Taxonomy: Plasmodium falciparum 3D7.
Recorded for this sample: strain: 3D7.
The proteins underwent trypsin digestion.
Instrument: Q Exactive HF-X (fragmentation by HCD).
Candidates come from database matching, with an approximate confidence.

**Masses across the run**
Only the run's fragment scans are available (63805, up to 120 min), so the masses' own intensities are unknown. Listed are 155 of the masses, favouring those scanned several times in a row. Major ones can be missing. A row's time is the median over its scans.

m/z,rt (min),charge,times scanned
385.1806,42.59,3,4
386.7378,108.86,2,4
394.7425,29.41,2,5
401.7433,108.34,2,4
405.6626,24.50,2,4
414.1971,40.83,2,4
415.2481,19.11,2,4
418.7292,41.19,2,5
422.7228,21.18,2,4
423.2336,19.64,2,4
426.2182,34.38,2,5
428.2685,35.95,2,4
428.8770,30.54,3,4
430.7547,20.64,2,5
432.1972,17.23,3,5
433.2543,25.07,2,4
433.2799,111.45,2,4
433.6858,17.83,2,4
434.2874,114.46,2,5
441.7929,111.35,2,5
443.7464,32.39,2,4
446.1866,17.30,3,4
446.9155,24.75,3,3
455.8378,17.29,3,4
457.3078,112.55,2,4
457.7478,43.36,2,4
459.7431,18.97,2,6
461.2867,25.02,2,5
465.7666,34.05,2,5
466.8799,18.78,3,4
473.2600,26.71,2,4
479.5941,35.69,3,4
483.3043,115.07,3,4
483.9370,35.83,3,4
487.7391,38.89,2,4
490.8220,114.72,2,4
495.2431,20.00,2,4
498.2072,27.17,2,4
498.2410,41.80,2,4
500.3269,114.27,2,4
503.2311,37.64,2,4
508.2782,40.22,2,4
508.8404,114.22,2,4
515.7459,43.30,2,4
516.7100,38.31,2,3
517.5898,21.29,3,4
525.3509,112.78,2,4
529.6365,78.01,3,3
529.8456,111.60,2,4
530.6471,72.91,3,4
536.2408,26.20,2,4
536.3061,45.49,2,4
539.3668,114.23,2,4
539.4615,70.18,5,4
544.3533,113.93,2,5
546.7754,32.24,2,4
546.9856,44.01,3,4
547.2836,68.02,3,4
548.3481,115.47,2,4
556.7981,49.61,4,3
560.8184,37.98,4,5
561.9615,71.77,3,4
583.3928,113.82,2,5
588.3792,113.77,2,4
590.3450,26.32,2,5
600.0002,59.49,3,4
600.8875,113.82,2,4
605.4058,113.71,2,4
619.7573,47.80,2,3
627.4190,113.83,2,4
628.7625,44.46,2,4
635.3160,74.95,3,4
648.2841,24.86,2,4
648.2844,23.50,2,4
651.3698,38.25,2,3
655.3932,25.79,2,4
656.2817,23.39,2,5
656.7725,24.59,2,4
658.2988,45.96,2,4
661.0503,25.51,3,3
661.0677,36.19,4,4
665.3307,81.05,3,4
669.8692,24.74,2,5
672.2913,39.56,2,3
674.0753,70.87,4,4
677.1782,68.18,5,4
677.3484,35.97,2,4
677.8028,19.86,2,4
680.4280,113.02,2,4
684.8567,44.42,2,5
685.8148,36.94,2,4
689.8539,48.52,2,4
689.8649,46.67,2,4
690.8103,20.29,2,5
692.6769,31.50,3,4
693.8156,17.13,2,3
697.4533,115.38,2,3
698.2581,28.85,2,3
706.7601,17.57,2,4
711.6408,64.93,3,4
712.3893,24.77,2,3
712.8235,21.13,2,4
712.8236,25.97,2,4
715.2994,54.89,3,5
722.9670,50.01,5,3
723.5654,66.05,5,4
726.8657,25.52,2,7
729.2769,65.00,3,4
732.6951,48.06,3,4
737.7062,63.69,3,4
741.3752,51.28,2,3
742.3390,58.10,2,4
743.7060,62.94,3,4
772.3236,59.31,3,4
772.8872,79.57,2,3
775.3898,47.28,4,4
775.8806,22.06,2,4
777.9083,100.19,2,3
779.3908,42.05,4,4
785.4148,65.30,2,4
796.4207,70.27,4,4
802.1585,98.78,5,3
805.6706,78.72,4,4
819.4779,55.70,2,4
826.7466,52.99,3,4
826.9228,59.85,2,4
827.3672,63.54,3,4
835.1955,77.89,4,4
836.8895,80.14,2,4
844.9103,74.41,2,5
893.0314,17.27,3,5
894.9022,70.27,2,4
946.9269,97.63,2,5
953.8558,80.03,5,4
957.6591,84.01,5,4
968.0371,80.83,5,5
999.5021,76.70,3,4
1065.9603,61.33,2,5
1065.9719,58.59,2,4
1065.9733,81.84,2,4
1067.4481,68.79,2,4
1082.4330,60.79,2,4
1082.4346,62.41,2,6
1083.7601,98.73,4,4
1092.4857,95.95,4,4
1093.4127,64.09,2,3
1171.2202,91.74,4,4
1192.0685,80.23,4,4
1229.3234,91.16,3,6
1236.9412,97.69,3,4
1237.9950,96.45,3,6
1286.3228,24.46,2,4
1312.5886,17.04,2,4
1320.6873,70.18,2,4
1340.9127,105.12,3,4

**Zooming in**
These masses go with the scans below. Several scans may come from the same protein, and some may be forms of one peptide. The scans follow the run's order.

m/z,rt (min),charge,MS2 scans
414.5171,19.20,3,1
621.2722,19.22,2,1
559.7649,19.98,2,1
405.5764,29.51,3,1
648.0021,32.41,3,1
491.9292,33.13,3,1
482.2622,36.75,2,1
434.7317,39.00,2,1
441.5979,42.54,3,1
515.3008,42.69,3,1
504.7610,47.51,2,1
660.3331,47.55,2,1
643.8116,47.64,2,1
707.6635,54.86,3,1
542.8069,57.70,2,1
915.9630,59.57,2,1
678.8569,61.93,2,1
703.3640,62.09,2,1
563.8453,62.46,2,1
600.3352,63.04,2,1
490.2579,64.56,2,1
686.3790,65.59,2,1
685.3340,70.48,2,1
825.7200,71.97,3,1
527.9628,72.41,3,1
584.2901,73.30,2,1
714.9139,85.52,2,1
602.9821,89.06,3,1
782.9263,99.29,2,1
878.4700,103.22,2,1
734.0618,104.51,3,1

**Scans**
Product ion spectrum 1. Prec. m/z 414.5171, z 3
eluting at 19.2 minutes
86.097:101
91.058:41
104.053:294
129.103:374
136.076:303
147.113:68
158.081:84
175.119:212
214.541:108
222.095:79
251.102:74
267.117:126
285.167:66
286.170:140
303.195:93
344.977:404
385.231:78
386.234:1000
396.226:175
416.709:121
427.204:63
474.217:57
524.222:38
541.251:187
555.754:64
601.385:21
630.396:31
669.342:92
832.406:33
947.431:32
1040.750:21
Hits:
- MYDYKNHDR, confident
Fragment ions:
immonium M	104.053
immonium Y	136.076
y1	175.119
a2	267.117
y6++	416.709
y3	427.204
y7++	474.217
y4-NH3	524.222
y4	541.251
y8++	555.754
y5	669.342
y6	832.406
y7	947.431

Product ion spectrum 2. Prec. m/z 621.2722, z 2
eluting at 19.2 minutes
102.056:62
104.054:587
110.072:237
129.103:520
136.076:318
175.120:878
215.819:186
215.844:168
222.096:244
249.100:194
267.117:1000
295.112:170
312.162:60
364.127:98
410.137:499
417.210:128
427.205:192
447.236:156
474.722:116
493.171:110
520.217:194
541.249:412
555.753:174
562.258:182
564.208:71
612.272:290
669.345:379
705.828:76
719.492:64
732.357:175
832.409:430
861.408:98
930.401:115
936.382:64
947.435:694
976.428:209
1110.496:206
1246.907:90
Same neutral mass as scan 1, in a different charge state and at about the same time. Recurring here: that scan's y1, y3, y4, y5, y6, y7 and y8++.
Hits:
- MYDYKNHDR, confident
Fragment ions:
immonium M	104.054
immonium H	110.072
immonium Y	136.076
y1	175.120
a2	267.117
b2	295.112
b3	410.137
y3	427.205
y4	541.249
y8++	555.753
prec-H2O++	612.272
y5	669.345
y6	832.409
y7-NH3	930.401
y7	947.435
y8	1110.496

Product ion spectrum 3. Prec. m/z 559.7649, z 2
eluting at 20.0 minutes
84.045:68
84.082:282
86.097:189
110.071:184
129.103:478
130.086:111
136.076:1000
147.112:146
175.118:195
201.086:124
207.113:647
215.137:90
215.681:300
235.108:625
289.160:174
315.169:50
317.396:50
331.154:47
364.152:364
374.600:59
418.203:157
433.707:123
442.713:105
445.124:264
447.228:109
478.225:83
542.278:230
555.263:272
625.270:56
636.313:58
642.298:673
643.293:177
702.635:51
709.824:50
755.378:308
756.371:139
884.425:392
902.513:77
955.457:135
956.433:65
Hits:
- YAELSHENR, confident
Fragment ions:
immonium E-H2O	84.045
immonium L/I	86.097
immonium H	110.071
immonium Y	136.076
y1	175.118
int. AE	201.086
a2	207.113
b2	235.108
y2	289.160
b3	364.152
y3	418.203
y7-H2O++	433.707
y7++	442.713
y8++	478.225
y4	555.263
y5-NH3	625.270
y5	642.298
y6	755.378
y7	884.425
y8	955.457

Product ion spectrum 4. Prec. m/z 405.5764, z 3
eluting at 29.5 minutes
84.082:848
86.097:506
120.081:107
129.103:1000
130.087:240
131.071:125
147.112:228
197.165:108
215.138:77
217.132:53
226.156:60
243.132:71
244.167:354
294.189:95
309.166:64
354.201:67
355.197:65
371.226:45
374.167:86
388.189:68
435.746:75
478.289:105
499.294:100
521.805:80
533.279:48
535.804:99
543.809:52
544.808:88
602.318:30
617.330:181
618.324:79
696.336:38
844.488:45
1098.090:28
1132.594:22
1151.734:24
Hits:
- KIEVKPFEPK, confident
Fragment ions:
immonium K-NH3	84.082
immonium L/I	86.097
immonium F	120.081
y1-H2O	129.103
y1-NH3	130.087
y1	147.112
y2-H2O	226.156
y2	244.167
y5++	309.166
b3-NH3	354.201
y3-H2O	355.197
b3	371.226
int. PFE	374.167
y9++	543.809
y5	617.330
y7	844.488

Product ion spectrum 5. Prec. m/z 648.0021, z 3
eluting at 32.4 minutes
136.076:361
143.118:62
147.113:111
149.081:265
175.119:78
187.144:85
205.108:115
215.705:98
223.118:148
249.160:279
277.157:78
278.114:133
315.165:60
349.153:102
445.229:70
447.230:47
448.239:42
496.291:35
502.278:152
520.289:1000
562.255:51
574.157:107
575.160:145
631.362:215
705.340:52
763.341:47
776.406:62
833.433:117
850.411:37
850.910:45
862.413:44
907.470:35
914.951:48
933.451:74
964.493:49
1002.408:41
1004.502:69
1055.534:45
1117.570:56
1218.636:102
Hits:
- IYNYAVTLNNKDKEEK, fairly confident
Fragment ions:
immonium Y	136.076
y1	147.113
a2	249.160
b2	277.157
int. NYA	349.153
y6	776.406
y14++	833.433
y15++	914.951
y8	1004.502
y9	1117.570
y10	1218.636

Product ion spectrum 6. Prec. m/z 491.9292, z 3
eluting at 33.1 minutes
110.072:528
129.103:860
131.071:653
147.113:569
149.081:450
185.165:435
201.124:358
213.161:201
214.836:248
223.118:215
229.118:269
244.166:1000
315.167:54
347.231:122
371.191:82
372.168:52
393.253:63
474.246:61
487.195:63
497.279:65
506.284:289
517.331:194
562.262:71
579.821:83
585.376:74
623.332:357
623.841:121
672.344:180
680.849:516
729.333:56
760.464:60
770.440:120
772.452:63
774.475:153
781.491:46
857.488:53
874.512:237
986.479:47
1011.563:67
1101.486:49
Hits:
- LDSFHNKDGLSLK, confident
Fragment ions:
immonium H	110.072
y1-H2O	129.103
y1	147.113
a2	201.124
b2	229.118
y3	347.231
int. SFH	372.168
int. DSFH	487.195
y9-H2O++	497.279
y9++	506.284
y5	517.331
y10++	579.821
y11++	623.332
y12-NH3++	672.344
y12++	680.849
y7	760.464
y8-NH3	857.488
y8	874.512
y9	1011.563

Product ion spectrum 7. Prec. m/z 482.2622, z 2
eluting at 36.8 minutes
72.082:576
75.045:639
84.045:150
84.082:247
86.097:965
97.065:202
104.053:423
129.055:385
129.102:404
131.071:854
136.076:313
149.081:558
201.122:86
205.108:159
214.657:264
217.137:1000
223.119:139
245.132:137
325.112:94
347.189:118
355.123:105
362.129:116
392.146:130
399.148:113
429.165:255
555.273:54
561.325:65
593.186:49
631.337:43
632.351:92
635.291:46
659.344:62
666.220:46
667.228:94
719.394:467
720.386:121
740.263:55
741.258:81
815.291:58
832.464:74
Hits:
- MLSATLAEK, confident
Fragment ions:
immonium E-H2O	84.045
immonium K-NH3	84.082
immonium L/I	86.097
immonium M	104.053
y1-H2O	129.102
a2	217.137
b2	245.132
y3	347.189
y5	561.325
y6	632.351
y7	719.394
y8	832.464

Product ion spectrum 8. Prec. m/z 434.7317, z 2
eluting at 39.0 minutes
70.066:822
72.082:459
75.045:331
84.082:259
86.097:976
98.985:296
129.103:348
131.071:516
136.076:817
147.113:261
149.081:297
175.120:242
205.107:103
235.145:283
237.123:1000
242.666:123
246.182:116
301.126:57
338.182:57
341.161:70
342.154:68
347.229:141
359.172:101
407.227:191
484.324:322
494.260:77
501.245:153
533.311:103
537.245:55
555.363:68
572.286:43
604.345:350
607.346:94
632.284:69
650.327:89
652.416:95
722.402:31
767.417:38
Hits:
- TYAWTVK, confident
Fragment ions:
immonium V	72.082
immonium K-NH3	84.082
y1-H2O	129.103
immonium Y	136.076
y1	147.113
a2	237.123
y2	246.182
int. AWT-H2O	341.161
y3	347.229
int. AWT	359.172
y4	533.311
y5	604.345
y6	767.417

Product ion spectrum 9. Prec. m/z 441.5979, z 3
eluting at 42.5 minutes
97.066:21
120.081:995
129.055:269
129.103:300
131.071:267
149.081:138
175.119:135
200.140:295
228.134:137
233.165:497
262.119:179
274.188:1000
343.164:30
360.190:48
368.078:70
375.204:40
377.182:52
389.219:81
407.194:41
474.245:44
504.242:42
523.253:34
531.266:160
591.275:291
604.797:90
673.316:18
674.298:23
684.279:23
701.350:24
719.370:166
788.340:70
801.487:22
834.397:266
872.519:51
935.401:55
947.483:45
Hits: unassigned
Several fragments fit a peptide of similar m/z: LFNLDKSDDVR, charge 3, m/z 441.23; its peaks: y1 175.119, y2 274.188, b3 375.204, y4 504.242, y5 591.275, y6 719.370, y7 834.397, y8 947.483

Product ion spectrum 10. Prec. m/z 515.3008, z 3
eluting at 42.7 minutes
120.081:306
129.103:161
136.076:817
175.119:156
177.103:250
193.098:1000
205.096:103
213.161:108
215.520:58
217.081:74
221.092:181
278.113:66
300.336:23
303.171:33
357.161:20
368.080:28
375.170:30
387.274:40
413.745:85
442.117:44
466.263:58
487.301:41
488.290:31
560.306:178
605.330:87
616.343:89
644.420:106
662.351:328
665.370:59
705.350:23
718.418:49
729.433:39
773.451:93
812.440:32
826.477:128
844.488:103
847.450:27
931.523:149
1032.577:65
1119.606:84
Hits:
- KDITFIPIESRPK, fairly confident
Fragment ions:
immonium F	120.081
y1-H2O	129.103
b5++	303.171
y7++	413.745
y4	487.301
b5	605.330
y5	616.343
b6	718.418
y6	729.433
y7	826.477

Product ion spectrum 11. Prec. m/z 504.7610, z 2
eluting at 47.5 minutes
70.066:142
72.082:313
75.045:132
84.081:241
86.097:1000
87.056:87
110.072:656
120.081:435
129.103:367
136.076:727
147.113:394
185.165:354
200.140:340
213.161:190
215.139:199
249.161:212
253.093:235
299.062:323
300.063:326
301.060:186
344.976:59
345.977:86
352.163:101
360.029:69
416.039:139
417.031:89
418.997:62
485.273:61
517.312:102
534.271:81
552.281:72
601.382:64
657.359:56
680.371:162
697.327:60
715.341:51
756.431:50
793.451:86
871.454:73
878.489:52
Hits:
- HDVLSYFK, confident
Fragment ions:
immonium V	72.082
immonium K-NH3	84.081
immonium L/I	86.097
immonium H	110.072
immonium F	120.081
y1-H2O	129.103
immonium Y	136.076
y1	147.113
int. VL-CO	185.165
int. VL	213.161
b2	253.093
b3	352.163
b5-H2O	534.271
b5	552.281
y5	657.359
b6-H2O	697.327
b6	715.341
y6	756.431
y7	871.454

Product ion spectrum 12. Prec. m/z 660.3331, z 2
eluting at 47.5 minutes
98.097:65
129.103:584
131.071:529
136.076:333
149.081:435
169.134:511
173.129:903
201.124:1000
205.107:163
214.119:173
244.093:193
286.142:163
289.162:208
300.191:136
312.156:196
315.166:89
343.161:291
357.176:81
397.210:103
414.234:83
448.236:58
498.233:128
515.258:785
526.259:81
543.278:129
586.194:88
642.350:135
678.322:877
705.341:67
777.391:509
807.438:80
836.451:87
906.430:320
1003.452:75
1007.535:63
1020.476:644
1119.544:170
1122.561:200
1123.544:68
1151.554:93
Hits:
- SLVNEVYPENR, confident
Fragment ions:
immonium Y	136.076
a2	173.129
b2	201.124
int. VN	214.119
int. NE	244.093
y2	289.162
b3	300.191
int. VNE	343.161
b4-NH3	397.210
b4	414.234
y4-NH3	498.233
y4	515.258
b5	543.278
b6	642.350
y5	678.322
y6	777.391
y7	906.430
y8-NH3	1003.452
y8	1020.476
y9	1119.544

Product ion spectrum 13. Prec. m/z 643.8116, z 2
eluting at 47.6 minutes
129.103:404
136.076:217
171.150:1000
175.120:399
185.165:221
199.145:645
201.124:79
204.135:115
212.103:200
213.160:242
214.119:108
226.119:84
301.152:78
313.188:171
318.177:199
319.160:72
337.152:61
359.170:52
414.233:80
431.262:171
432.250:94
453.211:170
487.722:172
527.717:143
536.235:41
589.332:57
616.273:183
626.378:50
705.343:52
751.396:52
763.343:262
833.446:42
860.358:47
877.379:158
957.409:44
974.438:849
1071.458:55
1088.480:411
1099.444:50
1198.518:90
Hits:
- VVNPNFYYDR, confident
Fragment ions:
immonium Y	136.076
a2	171.150
y1	175.120
b2	199.145
int. NP	212.103
int. VN	214.119
b3	313.188
int. PNF	359.170
y3	453.211
y7++	487.722
y8-NH3++	536.235
y4	616.273
y5	763.343
y6-NH3	860.358
y6	877.379
y7-NH3	957.409
y7	974.438
y8-NH3	1071.458
y8	1088.480

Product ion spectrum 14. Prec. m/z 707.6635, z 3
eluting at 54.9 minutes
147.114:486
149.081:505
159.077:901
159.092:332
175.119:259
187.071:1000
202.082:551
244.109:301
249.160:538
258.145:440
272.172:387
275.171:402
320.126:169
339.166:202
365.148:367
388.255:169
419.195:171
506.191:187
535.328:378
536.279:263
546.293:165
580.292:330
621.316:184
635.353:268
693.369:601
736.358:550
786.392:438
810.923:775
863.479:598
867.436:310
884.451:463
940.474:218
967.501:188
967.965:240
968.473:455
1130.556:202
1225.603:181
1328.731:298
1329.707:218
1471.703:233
Hits:
- GESNYVTEDNKYADFLQK, confident
Fragment ions:
y1	147.114
a2	159.077
b2	187.071
y2-NH3	258.145
y2	275.171
int. SNY	365.148
y3	388.255
y4	535.328
y10++	621.316
y12++	736.358
y14++	867.436
y7	884.451
y16++	967.965
y16++ M+1	968.473
y12	1471.703

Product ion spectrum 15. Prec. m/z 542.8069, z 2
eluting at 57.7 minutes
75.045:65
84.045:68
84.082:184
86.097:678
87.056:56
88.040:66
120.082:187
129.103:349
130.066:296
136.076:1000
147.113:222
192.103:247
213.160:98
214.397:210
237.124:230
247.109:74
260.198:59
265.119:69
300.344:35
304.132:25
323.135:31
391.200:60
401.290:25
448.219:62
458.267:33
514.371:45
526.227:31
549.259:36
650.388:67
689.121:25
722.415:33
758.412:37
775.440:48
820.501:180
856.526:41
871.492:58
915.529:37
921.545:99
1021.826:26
Hits:
- YTGINYLLK, confident
Fragment ions:
immonium K-NH3	84.082
immonium L/I	86.097
immonium N	87.056
y1-H2O	129.103
immonium Y	136.076
y1	147.113
a2	237.124
b2-H2O	247.109
y2	260.198
b2	265.119
b3-H2O	304.132
int. INY	391.200
int. GINY	448.219
y5	650.388
y7	820.501
y8	921.545

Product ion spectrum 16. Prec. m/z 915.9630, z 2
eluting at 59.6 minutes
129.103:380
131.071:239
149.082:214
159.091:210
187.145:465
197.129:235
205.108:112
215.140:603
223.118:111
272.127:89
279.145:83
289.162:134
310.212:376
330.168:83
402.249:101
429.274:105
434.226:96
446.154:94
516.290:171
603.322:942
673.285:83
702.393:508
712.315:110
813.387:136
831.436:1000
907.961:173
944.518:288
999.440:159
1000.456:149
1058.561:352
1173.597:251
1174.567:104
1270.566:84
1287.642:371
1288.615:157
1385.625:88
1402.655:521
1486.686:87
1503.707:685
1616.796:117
Hits:
- LTITDNDNIEVSNLNR, confident
Fragment ions:
a2	187.145
b2-H2O	197.129
b2	215.140
y2	289.162
b3-H2O	310.212
int. ITD	330.168
y3	402.249
b4	429.274
int. TDND	446.154
y4	516.290
y5	603.322
y6	702.393
y7	831.436
y8	944.518
y9	1058.561
y10	1173.597
y11	1287.642
y12-NH3	1385.625
y12	1402.655
y13-NH3	1486.686
y13	1503.707
y14	1616.796

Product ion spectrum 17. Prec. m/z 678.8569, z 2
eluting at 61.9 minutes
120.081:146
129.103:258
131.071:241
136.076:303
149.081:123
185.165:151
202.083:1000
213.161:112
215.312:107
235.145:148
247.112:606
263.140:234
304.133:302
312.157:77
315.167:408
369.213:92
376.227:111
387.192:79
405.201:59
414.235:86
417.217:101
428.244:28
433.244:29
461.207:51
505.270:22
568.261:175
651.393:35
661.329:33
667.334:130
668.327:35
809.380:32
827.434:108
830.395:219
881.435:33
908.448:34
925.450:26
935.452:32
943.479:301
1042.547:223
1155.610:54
Hits:
- SNIVLYVYEEK, confident
Fragment ions:
y1-H2O	129.103
immonium Y	136.076
int. IV-CO	185.165
b2	202.083
int. IV	213.161
int. YV-CO	235.145
int. YV	263.140
b3	315.167
int. VLY	376.227
y3-H2O	387.192
y3	405.201
b4	414.235
y4	568.261
y5	667.334
y6	830.395
y7	943.479
y8	1042.547

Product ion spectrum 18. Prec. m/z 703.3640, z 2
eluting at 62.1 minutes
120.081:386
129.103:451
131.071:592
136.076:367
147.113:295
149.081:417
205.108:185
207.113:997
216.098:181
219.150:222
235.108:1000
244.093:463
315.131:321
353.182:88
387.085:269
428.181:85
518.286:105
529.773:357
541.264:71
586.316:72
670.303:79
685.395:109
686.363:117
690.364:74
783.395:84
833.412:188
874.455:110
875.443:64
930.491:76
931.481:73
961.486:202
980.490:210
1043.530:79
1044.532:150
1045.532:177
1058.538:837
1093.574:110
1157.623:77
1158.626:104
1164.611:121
Hits:
- SFLPSNEIELEK, confident
Fragment ions:
immonium F	120.081
y1-H2O	129.103
y1	147.113
a2	207.113
b2	235.108
int. PSNE	428.181
y4	518.286
y9++	529.773
int. PSNEI	541.264
y10++	586.316
int. PSNEIE	670.303
y7	874.455
y8	961.486
y9	1058.538
Further peaks fit a co-eluting peptide: NEALFMNNVIDK, charge 2, m/z 704.35; its peaks: b2 244.093, b3 315.131, y8 980.490, y9 1093.574, y10 1164.611

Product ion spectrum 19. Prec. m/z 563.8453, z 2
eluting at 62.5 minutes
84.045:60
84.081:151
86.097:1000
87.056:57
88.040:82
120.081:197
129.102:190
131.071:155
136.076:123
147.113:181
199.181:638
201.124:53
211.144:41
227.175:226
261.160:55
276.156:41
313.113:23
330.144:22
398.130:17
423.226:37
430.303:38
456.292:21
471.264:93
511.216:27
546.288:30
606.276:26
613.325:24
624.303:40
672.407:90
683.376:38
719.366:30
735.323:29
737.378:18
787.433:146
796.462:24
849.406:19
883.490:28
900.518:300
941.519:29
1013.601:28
Hits:
- LILDNGAGLIK, confident
Fragment ions:
immonium K-NH3	84.081
immonium L/I	86.097
immonium N	87.056
immonium D	88.040
y1-H2O	129.102
y1	147.113
a2	199.181
b2	227.175
y4	430.303
y7	672.407
b8-NH3	737.378
y8	787.433
y9-NH3	883.490
y9	900.518
y10	1013.601

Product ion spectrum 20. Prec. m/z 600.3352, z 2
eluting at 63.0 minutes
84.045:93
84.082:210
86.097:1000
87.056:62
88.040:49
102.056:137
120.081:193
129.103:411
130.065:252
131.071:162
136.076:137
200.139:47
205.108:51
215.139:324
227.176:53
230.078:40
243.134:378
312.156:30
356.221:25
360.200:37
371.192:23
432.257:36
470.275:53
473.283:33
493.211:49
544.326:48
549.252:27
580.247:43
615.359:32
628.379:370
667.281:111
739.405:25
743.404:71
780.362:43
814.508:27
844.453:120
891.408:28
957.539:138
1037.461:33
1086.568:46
Hits:
- IELTDPVSLGR, confident
Fragment ions:
immonium E-H2O	84.045
immonium L/I	86.097
immonium D	88.040
immonium E	102.056
a2	215.139
b2	243.134
int. DPV	312.156
b3	356.221
y4	432.257
y6	628.379
y7	743.404
y8	844.453
y9	957.539

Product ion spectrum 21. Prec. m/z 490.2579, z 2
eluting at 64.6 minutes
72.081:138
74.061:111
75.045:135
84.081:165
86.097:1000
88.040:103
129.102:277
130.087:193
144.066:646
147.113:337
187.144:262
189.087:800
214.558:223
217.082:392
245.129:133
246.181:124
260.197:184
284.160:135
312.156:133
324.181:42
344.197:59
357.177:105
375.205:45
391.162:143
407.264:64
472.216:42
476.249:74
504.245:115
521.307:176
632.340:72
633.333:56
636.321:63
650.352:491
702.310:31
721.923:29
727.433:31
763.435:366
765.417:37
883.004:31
Hits:
- DTLENFLK, confident
Fragment ions:
immonium T	74.061
immonium K-NH3	84.081
immonium L/I	86.097
a1	88.040
y1-H2O	129.102
y1-NH3	130.087
y1	147.113
a2	189.087
b2	217.082
y2	260.197
b3-H2O	312.156
int. LEN	357.177
int. NFL	375.205
int. ENF	391.162
y3	407.264
int. LENF	504.245
y4	521.307
y5-H2O	632.340
y5	650.352
b6-H2O	702.310
y6	763.435

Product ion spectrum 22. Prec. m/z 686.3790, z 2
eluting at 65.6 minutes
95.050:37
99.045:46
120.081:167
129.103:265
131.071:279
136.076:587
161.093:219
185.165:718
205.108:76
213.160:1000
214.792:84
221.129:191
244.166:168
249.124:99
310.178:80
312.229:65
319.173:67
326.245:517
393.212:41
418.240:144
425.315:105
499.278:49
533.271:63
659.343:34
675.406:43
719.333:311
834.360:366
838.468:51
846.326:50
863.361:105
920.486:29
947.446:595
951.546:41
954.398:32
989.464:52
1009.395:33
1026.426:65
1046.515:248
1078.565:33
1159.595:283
Hits:
- IVLVLDGEDVGSR, confident
Fragment ions:
a2	185.165
b2	213.160
int. VLV	312.229
y3	319.173
b3	326.245
y4	418.240
b4	425.315
y5	533.271
y7	719.333
y8	834.360
y9	947.446
y10	1046.515
y11	1159.595

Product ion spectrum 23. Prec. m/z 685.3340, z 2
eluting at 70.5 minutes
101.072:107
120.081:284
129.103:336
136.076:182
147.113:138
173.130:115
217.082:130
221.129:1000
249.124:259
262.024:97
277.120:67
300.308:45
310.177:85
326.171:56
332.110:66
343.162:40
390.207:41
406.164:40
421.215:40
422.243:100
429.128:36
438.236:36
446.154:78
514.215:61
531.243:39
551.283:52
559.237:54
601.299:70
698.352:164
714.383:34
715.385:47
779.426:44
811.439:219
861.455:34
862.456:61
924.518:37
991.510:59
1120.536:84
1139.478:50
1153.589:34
Hits:
- TDDNIIFEFQK, confident
Fragment ions:
immonium Q	101.072
immonium F	120.081
y1-H2O	129.103
y1	147.113
b2	217.082
b3	332.110
int. DNI	343.162
y3	422.243
b4-NH3	429.128
b4	446.154
a5	531.243
y4	551.283
b5	559.237
y5	698.352
y6	811.439
y7	924.518
y9	1153.589
Further peaks fit a co-eluting peptide: TFEEFLYQYK, charge 2, m/z 684.33; its peaks: b2 249.124, y2 310.177, y3 438.236, y4 601.299, y5 714.383, y6 861.455

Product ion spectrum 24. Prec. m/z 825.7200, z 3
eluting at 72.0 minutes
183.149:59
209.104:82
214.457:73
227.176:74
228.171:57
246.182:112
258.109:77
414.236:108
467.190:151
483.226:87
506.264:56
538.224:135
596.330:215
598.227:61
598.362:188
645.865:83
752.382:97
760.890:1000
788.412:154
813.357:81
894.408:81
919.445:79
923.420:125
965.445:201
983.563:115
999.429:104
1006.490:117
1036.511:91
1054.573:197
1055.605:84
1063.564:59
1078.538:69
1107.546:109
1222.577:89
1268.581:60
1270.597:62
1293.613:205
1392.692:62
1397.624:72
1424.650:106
Hits:
- AHNEQSLNALEDFSDGQIEMKV, fairly confident
Fragment ions:
b2	209.104
y2-H2O	228.171
y2	246.182
b9++	483.226
y4	506.264
b8	894.408
b9	965.445
y9	1006.490
b10	1078.538
y11	1268.581
y12	1397.624

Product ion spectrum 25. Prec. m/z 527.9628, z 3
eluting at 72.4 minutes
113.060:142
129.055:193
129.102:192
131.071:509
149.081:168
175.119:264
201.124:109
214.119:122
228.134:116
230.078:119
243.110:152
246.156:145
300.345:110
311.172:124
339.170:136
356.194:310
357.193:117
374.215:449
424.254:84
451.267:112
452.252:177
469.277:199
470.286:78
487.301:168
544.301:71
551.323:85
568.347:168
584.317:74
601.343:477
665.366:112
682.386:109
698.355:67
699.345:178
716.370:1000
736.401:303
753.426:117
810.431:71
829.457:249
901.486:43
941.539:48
Hits:
- QNIIVNALDNIQAR, confident
Fragment ions:
y1	175.119
int. VN	214.119
int. NI	228.134
int. DN	230.078
b2	243.110
y2	246.156
b3-NH3	339.170
b3	356.194
y3-NH3	357.193
y3	374.215
b4-H2O	451.267
b4-NH3	452.252
b4	469.277
y4	487.301
b5-NH3	551.323
b5	568.347
y5-NH3	584.317
y5	601.343
b6-NH3	665.366
b6	682.386
y6-H2O	698.355
y6-NH3	699.345
y6	716.370
b7-NH3	736.401
b7	753.426
y7	829.457

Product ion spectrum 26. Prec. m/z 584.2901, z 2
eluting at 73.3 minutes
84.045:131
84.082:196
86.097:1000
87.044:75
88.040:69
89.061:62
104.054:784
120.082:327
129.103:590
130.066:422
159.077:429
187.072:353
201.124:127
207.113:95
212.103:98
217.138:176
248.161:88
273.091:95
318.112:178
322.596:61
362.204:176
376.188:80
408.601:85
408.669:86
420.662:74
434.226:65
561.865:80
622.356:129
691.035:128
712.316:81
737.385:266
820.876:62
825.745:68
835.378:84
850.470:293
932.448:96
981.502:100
Hits:
- DAMLDFINTK, confident
Fragment ions:
immonium K-NH3	84.082
immonium L/I	86.097
a1	88.040
immonium M	104.054
immonium F	120.082
y1-H2O	129.103
a2	159.077
b2	187.072
y2	248.161
b3	318.112
y3	362.204
int. LDF	376.188
y5	622.356
y6	737.385
y7	850.470
y8	981.502

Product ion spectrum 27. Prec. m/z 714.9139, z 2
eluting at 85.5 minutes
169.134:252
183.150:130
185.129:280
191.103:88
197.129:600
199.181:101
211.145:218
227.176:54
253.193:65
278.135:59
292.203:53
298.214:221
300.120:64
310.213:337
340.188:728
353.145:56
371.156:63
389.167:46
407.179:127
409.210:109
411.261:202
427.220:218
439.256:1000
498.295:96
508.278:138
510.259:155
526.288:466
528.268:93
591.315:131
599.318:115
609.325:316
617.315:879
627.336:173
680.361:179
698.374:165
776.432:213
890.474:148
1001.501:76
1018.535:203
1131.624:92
Hits:
- IALIQNPLDYIR, fairly confident
Fragment ions:
b2	185.129
b3	298.214
y6	776.432
y7	890.474
y8-NH3	1001.501
y8	1018.535
y9	1131.624

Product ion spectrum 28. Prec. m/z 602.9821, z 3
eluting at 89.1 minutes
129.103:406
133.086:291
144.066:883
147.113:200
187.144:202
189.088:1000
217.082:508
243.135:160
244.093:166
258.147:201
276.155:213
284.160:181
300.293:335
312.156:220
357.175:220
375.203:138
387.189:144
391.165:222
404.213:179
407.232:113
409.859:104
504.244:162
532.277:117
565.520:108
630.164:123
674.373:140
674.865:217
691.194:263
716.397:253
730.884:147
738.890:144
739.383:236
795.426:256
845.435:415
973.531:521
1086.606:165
Hits:
- DTLENFLKELAQQEK isolated at M+1, confident
Fragment ions:
y1-H2O	129.103
y1	147.113
a2	189.088
b2	217.082
int. LE	243.135
int. EN	244.093
y2-H2O	258.147
y2	276.155
b3-H2O	312.156
int. LEN	357.175
int. NFL	375.203
y3-NH3	387.189
y3	404.213
int. LENF	504.244
y4	532.277
y11++	674.373
y6	716.397
y12++	738.890
y13++	795.426
y7	845.435
y8	973.531
y9	1086.606

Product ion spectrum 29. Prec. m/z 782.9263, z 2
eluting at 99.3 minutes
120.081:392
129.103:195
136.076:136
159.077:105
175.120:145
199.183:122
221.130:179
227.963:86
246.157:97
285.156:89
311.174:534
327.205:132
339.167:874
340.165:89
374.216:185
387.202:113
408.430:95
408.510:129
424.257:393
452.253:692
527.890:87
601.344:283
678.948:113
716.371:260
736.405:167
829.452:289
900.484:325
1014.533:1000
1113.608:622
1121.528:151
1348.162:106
Compared with scan 25, this peptide measures about 17.03 Da lighter. Shared peaks include that scan's y1, y2, y3, y5, y6 and y7. Moved by the same mass: that scan's b3 to 339.167, b4 to 452.253, b7 to 736.405.
Hits:
- [Gln->pyro-Glu]-QNIIVNALDNIQAR, confident
Fragment ions:
y1	175.120
y2	246.157
int. VNA	285.156
a3	311.174
int. IVN	327.205
b3	339.167
y3	374.216
a4	424.257
b4	452.253
y5	601.344
y6	716.371
b7	736.405
y7	829.452
y8	900.484
y9	1014.533
y10	1113.608

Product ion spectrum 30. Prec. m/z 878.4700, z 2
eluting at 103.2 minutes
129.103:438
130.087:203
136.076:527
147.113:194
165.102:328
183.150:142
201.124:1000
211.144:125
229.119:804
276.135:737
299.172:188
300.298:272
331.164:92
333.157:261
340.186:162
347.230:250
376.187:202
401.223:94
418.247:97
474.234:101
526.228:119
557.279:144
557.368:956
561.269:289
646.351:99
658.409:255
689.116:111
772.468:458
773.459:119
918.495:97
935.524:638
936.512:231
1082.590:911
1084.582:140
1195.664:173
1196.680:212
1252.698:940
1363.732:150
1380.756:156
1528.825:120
Hits:
- DIFQGLFYNTPLSIK, confident
Fragment ions:
y1-H2O	129.103
y1-NH3	130.087
immonium Y	136.076
y1	147.113
int. PL-CO	183.150
a2	201.124
int. PL	211.144
b2	229.119
int. FQ	276.135
int. QGL	299.172
int. FQG	333.157
y3	347.230
b3	376.187
int. FYNT	526.228
y5	557.368
b5	561.269
y6	658.409
y8-NH3	918.495
y8	935.524
y9	1082.590
y10	1195.664
y11	1252.698
y12-NH3	1363.732
y12	1380.756

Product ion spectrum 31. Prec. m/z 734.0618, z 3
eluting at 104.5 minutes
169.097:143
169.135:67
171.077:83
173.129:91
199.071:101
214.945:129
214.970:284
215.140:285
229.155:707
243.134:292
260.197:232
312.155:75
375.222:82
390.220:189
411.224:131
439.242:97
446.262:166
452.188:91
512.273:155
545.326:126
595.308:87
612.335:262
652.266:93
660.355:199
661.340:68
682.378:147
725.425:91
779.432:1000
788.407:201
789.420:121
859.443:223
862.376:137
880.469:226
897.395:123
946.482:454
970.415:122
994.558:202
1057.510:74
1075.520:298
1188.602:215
Hits:
- IEGVNVLTSVIESAQDVADLK, confident
Fragment ions:
a2	215.140
b2	243.134
y2	260.197
y3	375.222
y4	446.262
y5	545.326
b6-NH3	595.308
b6	612.335
y6	660.355
b7	725.425
y7	788.407
y8	859.443
y9	946.482
b10-H2O	994.558
y10-H2O	1057.510
y10	1075.520
y11	1188.602

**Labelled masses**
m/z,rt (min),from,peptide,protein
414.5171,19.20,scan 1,MYDYKNHDR,"Thioredoxin-related protein, putative (Q8IDH5)"
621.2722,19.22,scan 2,MYDYKNHDR,"Thioredoxin-related protein, putative (Q8IDH5)"
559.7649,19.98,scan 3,YAELSHENR,Rhoptry neck protein 2 (Q8IKV6)
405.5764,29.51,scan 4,KIEVKPFEPK,E1 ubiquitin-activating enzyme (Q8I5F9)
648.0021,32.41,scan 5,IYNYAVTLNNKDKEEK,E1 ubiquitin-activating enzyme (Q8I5F9)
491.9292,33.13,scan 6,LDSFHNKDGLSLK,Prodrug activation and resistance esterase (Q8IBZ2)
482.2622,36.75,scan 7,MLSATLAEK,Rhoptry neck protein 2 (Q8IKV6)
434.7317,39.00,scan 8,TYAWTVK,Prodrug activation and resistance esterase (Q8IBZ2)
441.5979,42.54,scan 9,unknown,-
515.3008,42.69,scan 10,KDITFIPIESRPK,Rhoptry neck protein 2 (Q8IKV6)
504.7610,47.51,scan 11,HDVLSYFK,E1 ubiquitin-activating enzyme (Q8I5F9)
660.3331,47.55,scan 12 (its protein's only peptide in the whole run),SLVNEVYPENR,"Cytochrome c1, putative (Q8I6U9) (rests on one peptide)"
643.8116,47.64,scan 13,VVNPNFYYDR,Golgi protein 2 (Q8IIC8)
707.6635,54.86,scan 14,GESNYVTEDNKYADFLQK,"Haloacid dehalogenase-like hydrolase, putative (Q8I5F4)"
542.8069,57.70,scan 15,YTGINYLLK,"Haloacid dehalogenase-like hydrolase, putative (Q8I5F4)"
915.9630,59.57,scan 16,LTITDNDNIEVSNLNR,E1 ubiquitin-activating enzyme (Q8I5F9)
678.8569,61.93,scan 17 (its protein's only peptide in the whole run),SNIVLYVYEEK,Vacuolar protein sorting-associated protein 29 (Q8IM27) (rests on one peptide)
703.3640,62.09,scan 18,SFLPSNEIELEK,Rhoptry neck protein 2 (Q8IKV6)
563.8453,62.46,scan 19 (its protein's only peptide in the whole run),LILDNGAGLIK,"Actin-related protein, putative (Q8IBQ9) (rests on one peptide)"
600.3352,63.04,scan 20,IELTDPVSLGR,Apicomplexan specific coiled coil protein (C0H4D5)
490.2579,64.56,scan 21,DTLENFLK,CCAAT-box DNA binding protein subunit B (C6KT20)
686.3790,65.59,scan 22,IVLVLDGEDVGSR,Apicomplexan specific coiled coil protein (C0H4D5)
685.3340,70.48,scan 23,TDDNIIFEFQK,CCAAT-box DNA binding protein subunit B (C6KT20)
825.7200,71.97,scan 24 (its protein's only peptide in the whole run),AHNEQSLNALEDFSDGQIEMKV,ribose-phosphate diphosphokinase (Q8IE40) (rests on one peptide)
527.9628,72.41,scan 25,QNIIVNALDNIQAR,E1 ubiquitin-activating enzyme (Q8I5F9)
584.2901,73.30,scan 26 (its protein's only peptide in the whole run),DAMLDFINTK,Myosin-A (Q9U3U9) (rests on one peptide)
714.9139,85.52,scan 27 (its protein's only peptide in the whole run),IALIQNPLDYIR,"U6 snRNA-associated Sm-like protein LSm3, putative (C0H4W2) (rests on one peptide)"
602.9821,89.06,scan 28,DTLENFLKELAQQEK isolated at M+1,CCAAT-box DNA binding protein subunit B (C6KT20)
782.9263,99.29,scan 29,[Gln->pyro-Glu]-QNIIVNALDNIQAR,E1 ubiquitin-activating enzyme (Q8I5F9)
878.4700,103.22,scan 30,DIFQGLFYNTPLSIK,E1 ubiquitin-activating enzyme (Q8I5F9)
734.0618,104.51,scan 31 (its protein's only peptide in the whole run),IEGVNVLTSVIESAQDVADLK,PFE0165w (rests on one peptide)

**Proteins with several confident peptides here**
- Scans 3, 7, 10 and 18: 4 peptides of Rhoptry neck protein 2 (PF3D7_1452000, Q8IKV6). These scans cover residues 936-947, 1178-1190, 1502-1510 and 1850-1858 of its 2189 residues.
- Scans 4, 5, 11, 16, 25, 29 and 30: 6 peptides of E1 ubiquitin-activating enzyme (PF3D7_1225800, Q8I5F9). These scans cover residues 392-407, 553-568, 621-634, 703-717, 849-858 and 991-998 of its 1140 residues.
- Scans 6 and 8: 2 peptides of Prodrug activation and resistance esterase (PF3D7_0709700, Q8IBZ2). These scans cover residues 28-47 of its 368 residues.
- Scans 14 and 15: 2 peptides of Haloacid dehalogenase-like hydrolase, putative (PF3D7_1226300, Q8I5F4). These scans cover residues 134-151 and 219-227 of its 295 residues.
- Scans 20 and 22: 2 peptides of Apicomplexan specific coiled coil protein (PF3D7_0513100, C0H4D5). These scans cover residues 214-237 of its 251 residues.
- Scans 21, 23 and 28: 3 peptides of CCAAT-box DNA binding protein subunit B (PF3D7_0618000, C6KT20). These scans cover residues 421-431 and 597-611 of its 795 residues.